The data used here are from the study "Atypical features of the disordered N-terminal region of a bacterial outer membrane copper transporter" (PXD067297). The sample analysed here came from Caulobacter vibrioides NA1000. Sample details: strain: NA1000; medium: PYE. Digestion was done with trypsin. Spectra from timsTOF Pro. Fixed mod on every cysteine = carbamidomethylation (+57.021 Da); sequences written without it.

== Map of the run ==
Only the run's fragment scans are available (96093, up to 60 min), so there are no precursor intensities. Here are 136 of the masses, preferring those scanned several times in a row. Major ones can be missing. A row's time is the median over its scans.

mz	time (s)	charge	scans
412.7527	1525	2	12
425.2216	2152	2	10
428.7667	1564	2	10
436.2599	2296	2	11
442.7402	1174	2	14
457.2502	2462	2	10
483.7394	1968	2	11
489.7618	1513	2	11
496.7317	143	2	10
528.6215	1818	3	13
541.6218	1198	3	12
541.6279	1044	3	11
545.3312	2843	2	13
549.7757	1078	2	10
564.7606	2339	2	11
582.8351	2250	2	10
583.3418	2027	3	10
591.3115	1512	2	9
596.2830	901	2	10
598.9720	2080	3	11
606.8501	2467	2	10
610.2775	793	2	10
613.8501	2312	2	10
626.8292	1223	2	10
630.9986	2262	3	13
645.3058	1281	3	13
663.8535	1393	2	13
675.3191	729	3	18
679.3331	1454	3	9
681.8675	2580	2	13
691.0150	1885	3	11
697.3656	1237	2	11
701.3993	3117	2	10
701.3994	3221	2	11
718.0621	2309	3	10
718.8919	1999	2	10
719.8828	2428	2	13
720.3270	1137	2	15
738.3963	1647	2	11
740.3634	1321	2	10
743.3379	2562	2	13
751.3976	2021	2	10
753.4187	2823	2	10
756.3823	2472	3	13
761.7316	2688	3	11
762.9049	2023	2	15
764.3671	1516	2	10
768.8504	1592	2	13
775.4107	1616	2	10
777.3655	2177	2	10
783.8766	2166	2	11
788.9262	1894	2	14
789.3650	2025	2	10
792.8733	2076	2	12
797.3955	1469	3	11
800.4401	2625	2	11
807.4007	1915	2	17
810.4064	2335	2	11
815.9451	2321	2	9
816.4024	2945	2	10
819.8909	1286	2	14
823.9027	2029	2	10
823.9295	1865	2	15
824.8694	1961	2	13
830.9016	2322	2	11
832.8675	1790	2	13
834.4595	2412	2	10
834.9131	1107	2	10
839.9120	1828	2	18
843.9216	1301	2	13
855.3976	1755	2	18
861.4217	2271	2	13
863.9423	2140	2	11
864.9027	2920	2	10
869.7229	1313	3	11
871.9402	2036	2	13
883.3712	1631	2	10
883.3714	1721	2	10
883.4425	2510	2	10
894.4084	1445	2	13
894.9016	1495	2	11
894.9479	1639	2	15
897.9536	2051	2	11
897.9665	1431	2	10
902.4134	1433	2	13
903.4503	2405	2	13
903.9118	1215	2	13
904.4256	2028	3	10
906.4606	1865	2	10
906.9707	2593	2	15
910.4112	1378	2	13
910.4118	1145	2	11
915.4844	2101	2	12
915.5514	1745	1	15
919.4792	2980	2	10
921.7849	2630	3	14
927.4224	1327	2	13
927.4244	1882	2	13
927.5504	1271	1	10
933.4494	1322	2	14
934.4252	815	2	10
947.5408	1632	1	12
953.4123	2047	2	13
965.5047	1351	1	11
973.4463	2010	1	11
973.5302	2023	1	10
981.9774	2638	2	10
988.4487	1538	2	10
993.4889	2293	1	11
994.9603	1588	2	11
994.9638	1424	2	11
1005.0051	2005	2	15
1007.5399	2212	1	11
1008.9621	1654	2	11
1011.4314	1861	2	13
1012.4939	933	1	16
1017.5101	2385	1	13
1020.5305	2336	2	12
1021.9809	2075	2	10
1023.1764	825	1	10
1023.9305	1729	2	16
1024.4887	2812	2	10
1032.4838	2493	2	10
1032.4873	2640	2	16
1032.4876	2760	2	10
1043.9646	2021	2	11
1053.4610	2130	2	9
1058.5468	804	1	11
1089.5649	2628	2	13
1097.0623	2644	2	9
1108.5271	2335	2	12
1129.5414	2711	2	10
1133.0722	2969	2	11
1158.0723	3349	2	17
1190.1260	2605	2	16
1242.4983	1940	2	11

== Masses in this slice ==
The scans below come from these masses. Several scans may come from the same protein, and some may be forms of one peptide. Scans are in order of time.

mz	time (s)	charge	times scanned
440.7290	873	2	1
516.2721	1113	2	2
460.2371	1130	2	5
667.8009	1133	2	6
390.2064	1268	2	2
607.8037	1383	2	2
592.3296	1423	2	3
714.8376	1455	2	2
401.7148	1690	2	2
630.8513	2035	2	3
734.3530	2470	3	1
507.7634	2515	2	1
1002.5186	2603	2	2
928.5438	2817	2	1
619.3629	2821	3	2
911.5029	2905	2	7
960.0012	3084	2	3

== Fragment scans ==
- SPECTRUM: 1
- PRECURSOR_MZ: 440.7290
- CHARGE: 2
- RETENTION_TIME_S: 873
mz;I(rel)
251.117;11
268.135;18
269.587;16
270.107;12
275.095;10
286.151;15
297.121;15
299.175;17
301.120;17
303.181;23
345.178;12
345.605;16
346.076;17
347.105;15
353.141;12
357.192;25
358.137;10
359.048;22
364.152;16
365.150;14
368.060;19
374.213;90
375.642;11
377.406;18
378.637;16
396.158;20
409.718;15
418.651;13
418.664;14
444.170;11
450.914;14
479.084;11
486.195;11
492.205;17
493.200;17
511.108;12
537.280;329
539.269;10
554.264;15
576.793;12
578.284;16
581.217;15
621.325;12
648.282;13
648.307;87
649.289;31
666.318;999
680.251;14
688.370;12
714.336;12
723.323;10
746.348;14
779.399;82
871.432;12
Annotated peaks: 303.18 -> y2+ +QR, 374.21 -> y3+ +A, 537.28 -> y4+ +Y, 666.32 -> y5+ +E, 779.40 -> y6+ +L, 578.28 -> b5+, 286.15 -> y2-NH3+, 357.19 -> y3-NH3+, 648.31 -> y5-H2O+, 649.29 -> y5-NH3+, 364.15 -> internal EYA, 492.21 -> internal EYAQ
Peptide call: TLEYAQR
Estimated confidence: confident, 99%
Other contenders: n/a

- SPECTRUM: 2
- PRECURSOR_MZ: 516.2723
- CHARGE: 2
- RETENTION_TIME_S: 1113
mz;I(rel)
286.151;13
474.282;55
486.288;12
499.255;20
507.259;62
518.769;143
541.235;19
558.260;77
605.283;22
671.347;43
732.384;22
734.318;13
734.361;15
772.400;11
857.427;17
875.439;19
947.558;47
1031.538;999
Annotated peaks: 474.28 -> y3+ +LWR, 875.44 -> y8+, 558.26 -> b6+, 671.35 -> b7+ +L, 857.43 -> b8+ +W, 286.15 -> y4-H2O++, 541.24 -> b6-NH3+, 1031.54 -> p+
Peptide call: RATGGDLWR
Estimated confidence: confident, 99%
Other contenders: n/a

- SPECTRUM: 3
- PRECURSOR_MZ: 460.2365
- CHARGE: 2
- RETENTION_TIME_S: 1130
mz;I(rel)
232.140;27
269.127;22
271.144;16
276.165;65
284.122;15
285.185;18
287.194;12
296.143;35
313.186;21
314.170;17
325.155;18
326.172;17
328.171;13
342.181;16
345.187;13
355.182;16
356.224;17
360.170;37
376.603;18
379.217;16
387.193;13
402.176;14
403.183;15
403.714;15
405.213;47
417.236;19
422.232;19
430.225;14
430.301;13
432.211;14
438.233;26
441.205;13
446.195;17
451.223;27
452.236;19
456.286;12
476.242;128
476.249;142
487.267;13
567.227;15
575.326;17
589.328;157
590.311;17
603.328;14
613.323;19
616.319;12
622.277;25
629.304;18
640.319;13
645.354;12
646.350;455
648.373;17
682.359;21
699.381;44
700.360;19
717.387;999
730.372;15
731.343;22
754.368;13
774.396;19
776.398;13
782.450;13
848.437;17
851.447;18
Annotated peaks: 276.17 -> y2+ +TR, 405.21 -> y3+ +E, 476.25 -> y4+ +A, 589.33 -> y5+ +L, 646.35 -> y6+ +G, 717.39 -> y7+ +A, 848.44 -> y8+ +M, 387.19 -> y3-H2O+, 699.38 -> y7-H2O+, 700.36 -> y7-NH3+, 451.22 -> p-H2O++, 313.19 -> internal AGLA, 314.17 -> internal LAE
Peptide call: AMAGLAETR
Estimated confidence: confident, 99%
Other contenders: n/a

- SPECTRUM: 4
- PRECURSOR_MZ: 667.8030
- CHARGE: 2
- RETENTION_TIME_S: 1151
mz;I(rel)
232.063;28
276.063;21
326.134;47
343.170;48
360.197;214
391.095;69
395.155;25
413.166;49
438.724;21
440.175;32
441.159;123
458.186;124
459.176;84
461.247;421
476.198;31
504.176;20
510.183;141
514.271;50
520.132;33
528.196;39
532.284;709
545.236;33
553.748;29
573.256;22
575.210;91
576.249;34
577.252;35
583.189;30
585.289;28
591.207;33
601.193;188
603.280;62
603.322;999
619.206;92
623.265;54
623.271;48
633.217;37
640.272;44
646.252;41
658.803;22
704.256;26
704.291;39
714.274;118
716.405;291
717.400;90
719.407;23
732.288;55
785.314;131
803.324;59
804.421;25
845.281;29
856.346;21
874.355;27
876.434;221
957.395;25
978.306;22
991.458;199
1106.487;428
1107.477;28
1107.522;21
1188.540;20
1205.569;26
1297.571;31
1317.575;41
Annotated peaks: 360.20 -> y3+ +GQR, 461.25 -> y4+ +T, 532.28 -> y5+ +A, 603.32 -> y6+ +A, 716.41 -> y7+ +L, 876.43 -> y8+ +C, 438.72 -> y8++, 991.46 -> y9+ +D, 1106.49 -> y10+ +D, 553.75 -> y10++, 1205.57 -> y11+ +V, 603.28 -> y11++, 459.18 -> b4+, 619.21 -> b5+ +C, 732.29 -> b6+ +L, 803.32 -> b7+ +A, 874.36 -> b8+ +A, 343.17 -> y3-NH3+, 514.27 -> y5-H2O+, 545.24 -> y10-NH3++, 1188.54 -> y11-NH3+, 326.13 -> b3-H2O+, 441.16 -> b4-H2O+, 601.19 -> b5-H2O+, 714.27 -> b6-H2O+, 785.31 -> b7-H2O+, 856.35 -> b8-H2O+, 957.40 -> b9-H2O+, 591.21 -> a5+, 704.29 -> a6+, 658.80 -> p-H2O++, 276.06 -> internal DC, 391.10 -> internal DDC, 504.18 -> internal DDCL
Peptide call: EVDDCLAATGQR
Estimated confidence: confident, 99%
Other contenders: n/a

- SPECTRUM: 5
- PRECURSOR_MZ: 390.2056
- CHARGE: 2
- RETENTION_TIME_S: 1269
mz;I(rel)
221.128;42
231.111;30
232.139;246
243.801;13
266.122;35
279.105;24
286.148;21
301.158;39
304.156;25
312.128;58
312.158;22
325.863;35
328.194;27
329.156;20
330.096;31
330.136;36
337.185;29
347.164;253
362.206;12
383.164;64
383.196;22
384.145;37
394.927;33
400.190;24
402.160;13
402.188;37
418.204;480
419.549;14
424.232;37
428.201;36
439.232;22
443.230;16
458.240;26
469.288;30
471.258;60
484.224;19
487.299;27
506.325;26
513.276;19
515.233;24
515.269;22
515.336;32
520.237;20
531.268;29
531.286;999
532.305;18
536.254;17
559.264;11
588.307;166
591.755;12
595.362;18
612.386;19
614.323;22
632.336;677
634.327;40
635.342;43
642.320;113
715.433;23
Annotated peaks: 232.14 -> y2+ +GR, 347.16 -> y3+ +D, 418.20 -> y4+ +A, 531.29 -> y5+ +I, 632.34 -> y6+ +T, 362.21 -> b3+ +FTI, 329.16 -> y3-H2O+, 330.14 -> y3-NH3+, 400.19 -> y4-H2O+, 513.28 -> y5-H2O+, 614.32 -> y6-H2O+, 231.11 -> b2-H2O+, 221.13 -> a2+
Peptide call: FTIADGR
Estimated confidence: confident, 99%
Other contenders: n/a

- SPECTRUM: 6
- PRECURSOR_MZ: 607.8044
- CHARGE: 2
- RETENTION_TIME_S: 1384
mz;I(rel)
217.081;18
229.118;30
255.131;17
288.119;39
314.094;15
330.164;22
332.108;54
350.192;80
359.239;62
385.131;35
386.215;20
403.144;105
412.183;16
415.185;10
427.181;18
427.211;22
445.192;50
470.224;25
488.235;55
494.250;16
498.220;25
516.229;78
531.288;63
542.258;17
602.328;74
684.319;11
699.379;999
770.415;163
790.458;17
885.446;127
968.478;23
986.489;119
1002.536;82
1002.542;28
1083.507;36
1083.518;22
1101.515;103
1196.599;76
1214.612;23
Annotated peaks: 359.24 -> y3+ +ALR, 531.29 -> y5+ +GD, 602.33 -> y6+ +A, 699.38 -> y7+ +P, 350.19 -> y7++, 770.42 -> y8+ +A, 885.45 -> y9+ +D, 986.49 -> y10+ +T, 1101.52 -> y11+ +D, 229.12 -> b2+ +ID, 330.16 -> b3+ +T, 445.19 -> b4+ +D, 516.23 -> b5+ +A, 684.32 -> b7+ +PA, 968.48 -> y10-H2O+, 1083.51 -> y11-H2O+, 542.26 -> y11-H2O++, 427.18 -> b4-H2O+, 498.22 -> b5-H2O+, 488.24 -> a5+, 217.08 -> internal DT, 288.12 -> internal TDA, 332.11 -> internal DTD, 403.14 -> internal DTDA, 412.18 -> internal PAGDA
Peptide call: IDTDAPAGDALR
Estimated confidence: confident, 99%
Other contenders: n/a

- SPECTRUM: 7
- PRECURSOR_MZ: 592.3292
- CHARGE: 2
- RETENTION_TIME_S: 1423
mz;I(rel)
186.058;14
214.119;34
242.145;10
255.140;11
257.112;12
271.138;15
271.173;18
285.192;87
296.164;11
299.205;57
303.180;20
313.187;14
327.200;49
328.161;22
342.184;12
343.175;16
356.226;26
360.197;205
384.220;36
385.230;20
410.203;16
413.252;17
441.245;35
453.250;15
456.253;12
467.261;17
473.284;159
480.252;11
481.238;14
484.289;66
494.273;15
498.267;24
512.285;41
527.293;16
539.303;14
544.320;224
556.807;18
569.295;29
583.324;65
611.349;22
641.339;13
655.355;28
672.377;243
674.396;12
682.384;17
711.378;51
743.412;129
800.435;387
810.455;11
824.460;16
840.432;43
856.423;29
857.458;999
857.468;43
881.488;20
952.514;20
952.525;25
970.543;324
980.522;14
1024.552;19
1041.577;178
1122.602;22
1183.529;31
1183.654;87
Annotated peaks: 303.18 -> y3+ +AGR, 360.20 -> y4+ +G, 473.28 -> y5+ +L, 544.32 -> y6+ +A, 672.38 -> y7+ +Q, 743.41 -> y8+ +A, 800.44 -> y9+ +G, 857.46 -> y10+ +G, 970.54 -> y11+ +L, 1041.58 -> y12+ +A, 556.81 -> y13++ +A, 214.12 -> b3+ +AAA, 327.20 -> b4+ +L, 384.22 -> b5+ +G, 441.25 -> b6+ +G, 512.29 -> b7+ +A, 711.38 -> b9+ +QA, 824.46 -> b10+ +L, 881.49 -> b11+ +G, 952.53 -> b12+ +A, 343.18 -> y4-NH3+, 456.25 -> y5-NH3+, 527.29 -> y6-NH3+, 655.36 -> y7-NH3+, 840.43 -> y10-NH3+, 1024.55 -> y12-NH3+, 494.27 -> b7-H2O+, 299.21 -> a4+, 356.23 -> a5+, 413.25 -> a6+, 484.29 -> a7+, 583.32 -> p-H2O++, 1183.65 -> p+, 271.14 -> internal AQA, 313.19 -> internal QAL, 328.16 -> internal GAQA
Peptide call: AAALGGAQALGAGR
Estimated confidence: tentative, 50%
Other contenders: AAAIGGAQALGAGR, tentative, 50%
The sequence fits with Ile and with Leu.

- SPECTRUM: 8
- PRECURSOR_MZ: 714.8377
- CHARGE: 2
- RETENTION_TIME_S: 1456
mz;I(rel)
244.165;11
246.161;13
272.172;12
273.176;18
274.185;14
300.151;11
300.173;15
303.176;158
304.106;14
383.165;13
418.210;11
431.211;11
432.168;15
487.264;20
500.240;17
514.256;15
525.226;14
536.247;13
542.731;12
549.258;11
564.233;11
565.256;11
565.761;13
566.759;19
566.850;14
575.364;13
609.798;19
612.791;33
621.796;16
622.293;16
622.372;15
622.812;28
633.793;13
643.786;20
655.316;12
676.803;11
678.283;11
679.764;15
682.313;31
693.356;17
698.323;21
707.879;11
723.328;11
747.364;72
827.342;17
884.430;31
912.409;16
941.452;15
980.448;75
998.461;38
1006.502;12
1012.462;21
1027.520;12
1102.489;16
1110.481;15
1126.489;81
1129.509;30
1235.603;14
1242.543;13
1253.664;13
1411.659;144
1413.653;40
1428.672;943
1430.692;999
Annotated peaks: 303.18 -> y2+ +QR, 418.21 -> y3+ +D, 747.36 -> y6+ +TEV, 884.43 -> y7+ +H, 998.46 -> y8+ +N, 1129.51 -> y9+ +M, 565.26 -> y9++, 621.80 -> y10++ +L, 300.17 -> b2+ +WL, 431.21 -> b3+ +M, 682.31 -> b5+ +NH, 912.41 -> b7+ +TE, 1126.49 -> b9+ +VD, 500.24 -> y4-NH3+, 980.45 -> y8-H2O+, 612.79 -> y10-H2O++, 272.17 -> a2+, 1428.67 -> p+, 565.76 -> y9++ isotope, 622.29 -> y10++ isotope
Peptide call: WLMNHTEVDQR
Estimated confidence: confident, 99%
Other contenders: n/a

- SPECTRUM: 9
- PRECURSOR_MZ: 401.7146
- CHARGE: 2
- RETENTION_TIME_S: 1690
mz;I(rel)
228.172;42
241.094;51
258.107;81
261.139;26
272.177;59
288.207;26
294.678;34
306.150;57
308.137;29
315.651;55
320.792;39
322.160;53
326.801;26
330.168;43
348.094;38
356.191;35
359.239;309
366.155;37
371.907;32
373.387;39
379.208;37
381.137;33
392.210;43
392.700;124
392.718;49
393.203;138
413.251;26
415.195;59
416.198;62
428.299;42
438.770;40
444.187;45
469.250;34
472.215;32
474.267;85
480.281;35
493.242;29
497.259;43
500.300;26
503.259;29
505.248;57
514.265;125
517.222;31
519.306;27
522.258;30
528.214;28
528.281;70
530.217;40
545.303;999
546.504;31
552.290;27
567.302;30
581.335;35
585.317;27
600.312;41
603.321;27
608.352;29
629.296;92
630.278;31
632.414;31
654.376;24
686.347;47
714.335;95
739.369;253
Annotated peaks: 288.21 -> y2+ +LR, 359.24 -> y3+ +A, 474.27 -> y4+ +D, 545.30 -> y5+ +A, 444.19 -> b4+, 528.28 -> y5-NH3+, 393.20 -> p-NH3++, 258.11 -> internal ADA
Peptide call: AWADALR
Estimated confidence: fairly confident, 90%
Other contenders: n/a

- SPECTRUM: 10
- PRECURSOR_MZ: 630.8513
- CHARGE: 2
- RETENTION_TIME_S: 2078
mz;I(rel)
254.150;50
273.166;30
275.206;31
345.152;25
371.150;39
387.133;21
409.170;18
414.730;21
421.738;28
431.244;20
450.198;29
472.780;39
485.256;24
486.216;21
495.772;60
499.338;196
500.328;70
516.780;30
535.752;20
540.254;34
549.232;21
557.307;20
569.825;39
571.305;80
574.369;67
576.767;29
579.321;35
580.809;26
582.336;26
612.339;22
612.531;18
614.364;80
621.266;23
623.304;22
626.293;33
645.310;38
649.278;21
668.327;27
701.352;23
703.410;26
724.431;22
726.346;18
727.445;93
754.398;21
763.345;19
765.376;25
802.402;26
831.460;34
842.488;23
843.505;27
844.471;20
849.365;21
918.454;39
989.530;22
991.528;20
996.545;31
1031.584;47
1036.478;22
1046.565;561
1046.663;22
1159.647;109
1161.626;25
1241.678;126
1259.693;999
Annotated peaks: 499.34 -> y4+, 614.36 -> y5+ +D, 727.45 -> y6+ +I, 842.49 -> y7+ +D, 421.74 -> y7++, 989.53 -> y8+ +F, 1046.57 -> y9+ +G, 1159.65 -> y10+ +I, 254.15 -> b3-H2O+
Peptide call: TIGFDIDPVRK
Estimated confidence: confident, 99%
Other contenders: n/a

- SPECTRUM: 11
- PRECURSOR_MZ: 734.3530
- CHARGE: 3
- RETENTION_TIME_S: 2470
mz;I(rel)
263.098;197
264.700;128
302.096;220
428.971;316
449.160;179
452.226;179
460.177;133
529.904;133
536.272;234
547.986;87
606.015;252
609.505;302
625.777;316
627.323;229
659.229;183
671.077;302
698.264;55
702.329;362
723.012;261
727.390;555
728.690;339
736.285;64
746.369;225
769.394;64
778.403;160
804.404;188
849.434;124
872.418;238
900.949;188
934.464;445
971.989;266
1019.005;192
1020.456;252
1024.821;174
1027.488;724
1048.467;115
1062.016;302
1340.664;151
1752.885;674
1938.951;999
Annotated peaks: 536.27 -> y4+, 778.40 -> y6+ +NK, 1752.89 -> y15+, 934.46 -> y16++ +D, 1938.95 -> y17+ +A, 1027.49 -> y18++ +D, 263.10 -> b2+ +FD, 449.16 -> b4+ +AD, 728.69 -> p-NH3+++, 302.10 -> internal DAD
Peptide call: FDADGNEISDFVLNKPEYK
Estimated confidence: fairly confident, 90%
Other contenders: n/a

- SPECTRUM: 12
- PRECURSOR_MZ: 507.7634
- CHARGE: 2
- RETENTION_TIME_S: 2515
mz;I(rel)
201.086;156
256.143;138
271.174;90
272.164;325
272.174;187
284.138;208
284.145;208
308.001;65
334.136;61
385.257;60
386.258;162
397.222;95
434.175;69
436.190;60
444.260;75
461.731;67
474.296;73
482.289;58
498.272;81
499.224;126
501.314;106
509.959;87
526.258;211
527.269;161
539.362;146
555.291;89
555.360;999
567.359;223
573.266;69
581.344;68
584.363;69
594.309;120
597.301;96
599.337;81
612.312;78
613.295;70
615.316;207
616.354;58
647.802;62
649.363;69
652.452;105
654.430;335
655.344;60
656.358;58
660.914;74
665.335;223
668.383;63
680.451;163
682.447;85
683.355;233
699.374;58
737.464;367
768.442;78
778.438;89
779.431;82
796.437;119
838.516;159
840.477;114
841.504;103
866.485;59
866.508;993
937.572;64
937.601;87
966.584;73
Annotated peaks: 615.32 -> y5+, 272.16 -> b3+ +AIS, 683.36 -> b6+ +QPW, 796.44 -> b7+ +L, 201.09 -> y2-H2O+, 597.30 -> y5-H2O+, 665.34 -> b6-H2O+, 778.44 -> b7-H2O+, 768.44 -> a7+
Peptide call: AISQPWLEA
Estimated confidence: confident, 98%
Other contenders: n/a
Probable second peptide in the scan: TVRPILGEVGILPR (3+, m/z 507.31): 272.17 -> y2+, 385.26 -> y3+, 555.36 -> y5+, 567.36 -> b5+, 654.43 -> y6+, 737.46 -> b7+, 866.51 -> b8+

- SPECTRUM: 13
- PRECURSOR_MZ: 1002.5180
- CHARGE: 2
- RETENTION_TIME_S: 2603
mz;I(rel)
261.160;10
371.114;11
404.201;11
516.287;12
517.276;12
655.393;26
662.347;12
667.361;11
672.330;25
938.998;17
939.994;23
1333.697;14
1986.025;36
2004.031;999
Annotated peaks: 655.39 -> y6+, 672.33 -> b7+, 2004.03 -> p+
Peptide call: GAPADFLTLDPNHPNLVGR
Estimated confidence: tentative, 60%
Other contenders: something unlisted, tentative, 40%

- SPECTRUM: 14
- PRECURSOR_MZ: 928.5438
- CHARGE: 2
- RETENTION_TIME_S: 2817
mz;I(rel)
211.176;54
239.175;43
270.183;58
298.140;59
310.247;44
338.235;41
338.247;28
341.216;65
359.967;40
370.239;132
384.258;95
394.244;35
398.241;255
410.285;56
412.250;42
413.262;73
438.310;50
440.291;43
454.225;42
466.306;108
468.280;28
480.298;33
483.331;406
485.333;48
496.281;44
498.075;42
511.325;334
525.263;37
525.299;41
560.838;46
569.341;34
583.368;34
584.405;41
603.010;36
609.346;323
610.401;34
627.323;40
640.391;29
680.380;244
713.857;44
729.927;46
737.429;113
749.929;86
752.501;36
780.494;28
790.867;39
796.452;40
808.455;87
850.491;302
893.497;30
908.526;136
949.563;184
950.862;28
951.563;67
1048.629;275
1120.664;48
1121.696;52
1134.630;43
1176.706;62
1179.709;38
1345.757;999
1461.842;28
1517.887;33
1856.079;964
Annotated peaks: 609.35 -> y5+, 680.38 -> y6+ +A, 850.49 -> y8+ +GI, 949.56 -> y9+ +V, 1048.63 -> y10+ +V, 1345.76 -> y13+ +PEA, 729.93 -> y14++ +L, 270.18 -> b3+ +GIV, 341.22 -> b4+ +A, 398.24 -> b5+ +G, 511.33 -> b6+ +L, 737.43 -> b8+ +PE, 808.46 -> b9+ +A, 1176.71 -> b13+, 749.93 -> y15-NH3++, 483.33 -> a6+, 1856.08 -> p+, 298.14 -> internal PEA, 496.28 -> internal PEAVV
Peptide call: GIVAGLPEAVVGIAPHSLR
Estimated confidence: confident, 99%
Other contenders: n/a

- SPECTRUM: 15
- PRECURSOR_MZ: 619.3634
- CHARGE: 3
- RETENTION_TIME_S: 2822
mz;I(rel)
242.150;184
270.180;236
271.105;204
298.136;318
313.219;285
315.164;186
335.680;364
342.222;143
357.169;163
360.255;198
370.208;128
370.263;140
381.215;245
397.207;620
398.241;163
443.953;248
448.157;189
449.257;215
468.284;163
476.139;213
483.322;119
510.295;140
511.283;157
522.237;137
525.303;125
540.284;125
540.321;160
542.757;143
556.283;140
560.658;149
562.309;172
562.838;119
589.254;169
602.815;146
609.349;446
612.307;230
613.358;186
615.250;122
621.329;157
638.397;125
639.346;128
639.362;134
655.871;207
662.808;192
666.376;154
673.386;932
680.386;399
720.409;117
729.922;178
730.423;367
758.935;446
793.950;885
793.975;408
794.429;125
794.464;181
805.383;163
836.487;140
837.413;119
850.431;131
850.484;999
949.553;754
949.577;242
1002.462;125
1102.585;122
Same neutral mass as scan 14, at another charge and at about the same time. Recurring here: that scan's b3+, b5+, y5+, y6+, y8+, y9+ and y14++.
Annotated peaks: 609.35 -> y5+, 680.39 -> y6+ +A, 850.48 -> y8+ +GI, 949.55 -> y9+ +V, 673.39 -> y13++, 729.92 -> y14++ +L, 793.95 -> y16++ +AG, 270.18 -> b3+ +GIV, 398.24 -> b5+ +AG, 613.36 -> p-H2O+++, 242.15 -> internal AGL, 298.14 -> internal PEA, 397.21 -> internal GLPE
Peptide call: GIVAGLPEAVVGIAPHSLR
Estimated confidence: fairly confident, 90%
Other contenders: n/a

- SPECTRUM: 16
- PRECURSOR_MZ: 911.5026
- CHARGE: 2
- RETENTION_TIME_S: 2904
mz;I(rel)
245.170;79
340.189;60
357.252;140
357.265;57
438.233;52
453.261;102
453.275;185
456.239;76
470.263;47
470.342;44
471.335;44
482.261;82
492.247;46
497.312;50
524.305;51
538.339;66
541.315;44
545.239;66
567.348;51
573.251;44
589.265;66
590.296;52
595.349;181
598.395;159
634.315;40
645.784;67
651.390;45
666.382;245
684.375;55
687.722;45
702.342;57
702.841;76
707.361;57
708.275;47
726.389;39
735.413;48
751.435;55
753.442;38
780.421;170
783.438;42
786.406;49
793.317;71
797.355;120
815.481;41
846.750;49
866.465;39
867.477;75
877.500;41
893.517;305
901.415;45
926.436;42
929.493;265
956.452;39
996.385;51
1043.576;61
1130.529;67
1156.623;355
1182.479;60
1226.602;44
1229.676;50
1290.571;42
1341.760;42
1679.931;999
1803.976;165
Annotated peaks: 357.25 -> y3+ +IPK, 470.34 -> y4+ +I, 598.40 -> y5+ +Q, 929.49 -> y8+ +DTD, 1156.62 -> y10+ +NI, 735.41 -> y13++ +ELA, 1679.93 -> y15+ +PL, 482.26 -> b5+, 595.35 -> b6+ +L, 666.38 -> b7+ +A, 780.42 -> b8+ +N, 893.52 -> b9+ +I, 456.24 -> y8-H2O++, 726.39 -> y13-H2O++, 783.44 -> y14-NH3++, 867.48 -> y16-NH3++, 340.19 -> internal PLE, 453.28 -> internal PLEL, 470.26 -> internal DQII
Peptide call: AAPLELANIDTDQIIPK
Estimated confidence: confident, 99%
Other contenders: n/a

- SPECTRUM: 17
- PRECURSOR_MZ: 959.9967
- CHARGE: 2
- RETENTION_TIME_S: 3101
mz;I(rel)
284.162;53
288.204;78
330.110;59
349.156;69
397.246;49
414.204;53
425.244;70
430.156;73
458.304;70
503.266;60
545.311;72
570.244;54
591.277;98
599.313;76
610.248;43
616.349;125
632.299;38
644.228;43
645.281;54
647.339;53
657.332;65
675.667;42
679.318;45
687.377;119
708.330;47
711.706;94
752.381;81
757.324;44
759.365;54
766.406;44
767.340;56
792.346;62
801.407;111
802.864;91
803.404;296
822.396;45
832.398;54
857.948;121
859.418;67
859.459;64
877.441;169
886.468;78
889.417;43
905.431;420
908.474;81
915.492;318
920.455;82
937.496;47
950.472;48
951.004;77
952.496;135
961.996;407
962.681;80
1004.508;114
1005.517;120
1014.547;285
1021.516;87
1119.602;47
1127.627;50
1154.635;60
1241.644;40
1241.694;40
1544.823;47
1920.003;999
Annotated peaks: 288.20 -> y2+ +LR, 545.31 -> y4+ +QE, 616.35 -> y5+ +A, 687.38 -> y6+ +A, 915.49 -> y8+ +ID, 1014.55 -> y9+ +V, 1127.63 -> y10+ +I, 1241.69 -> y11+ +N, 801.41 -> y15++, 857.95 -> y16++ +I, 886.47 -> y17++ +G, 591.28 -> b6+, 792.35 -> b8+ +SN, 905.43 -> b9+ +I, 1004.51 -> b10+ +V, 599.31 -> y5-NH3+, 877.44 -> y17-H2O++, 951.00 -> p-H2O++, 1005.52 -> b10+ isotope
Peptide call: FGIGTDSNIVIDAAQELR
Estimated confidence: confident, 99%
Other contenders: n/a

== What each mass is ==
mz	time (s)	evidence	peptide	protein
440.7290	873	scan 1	TLEYAQR	N-formimino-L-glutamate deiminase (A0A0H3C6Y1)
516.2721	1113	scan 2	RATGGDLWR	N-formimino-L-glutamate deiminase (A0A0H3C6Y1)
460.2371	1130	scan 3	AMAGLAETR	N-formimino-L-glutamate deiminase (A0A0H3C6Y1)
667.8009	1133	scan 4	EVDDCLAATGQR	N-formimino-L-glutamate deiminase (A0A0H3C6Y1)
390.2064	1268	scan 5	FTIADGR	N-formimino-L-glutamate deiminase (A0A0H3C6Y1)
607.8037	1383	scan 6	IDTDAPAGDALR	N-formimino-L-glutamate deiminase (A0A0H3C6Y1)
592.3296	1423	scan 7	AAALGGAQALGAGR (I or L uncertain)	N-formimino-L-glutamate deiminase (A0A0H3C6Y1)
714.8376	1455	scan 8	WLMNHTEVDQR	N-formimino-L-glutamate deiminase (A0A0H3C6Y1)
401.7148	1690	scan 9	AWADALR	Zinc metalloprotease (A0A0H3C6T5)
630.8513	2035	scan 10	TIGFDIDPVRK	leuD
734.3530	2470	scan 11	FDADGNEISDFVLNKPEYK	leuD
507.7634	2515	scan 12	AISQPWLEA	leuD
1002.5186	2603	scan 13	GAPADFLTLDPNHPNLVGR (uncertain)	N-formimino-L-glutamate deiminase (A0A0H3C6Y1), if the peptide is right
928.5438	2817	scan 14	GIVAGLPEAVVGIAPHSLR	N-formimino-L-glutamate deiminase (A0A0H3C6Y1)
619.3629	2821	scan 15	GIVAGLPEAVVGIAPHSLR	N-formimino-L-glutamate deiminase (A0A0H3C6Y1)
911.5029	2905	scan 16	AAPLELANIDTDQIIPK	leuD
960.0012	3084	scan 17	FGIGTDSNIVIDAAQELR	N-formimino-L-glutamate deiminase (A0A0H3C6Y1)

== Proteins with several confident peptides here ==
- Scans 1, 2, 3, 4, 5, 6, 7, 8, 14, 15 and 17: 10 peptides of N-formimino-L-glutamate deiminase (CCNA_01012, A0A0H3C6Y1). These scans cover residues 31-37, 41-52, 71-79, 200-218, 247-258, 262-272, 323-347 and 362-384 of its 459 residues. Scan 13 may belong here too.
- Scans 10, 11, 12 and 16: 4 peptides of 3-isopropylmalate dehydratase small subunit (leuD, B8GY65). These scans cover residues 11-27, 48-66, 156-166 and 194-202 of its 202 residues.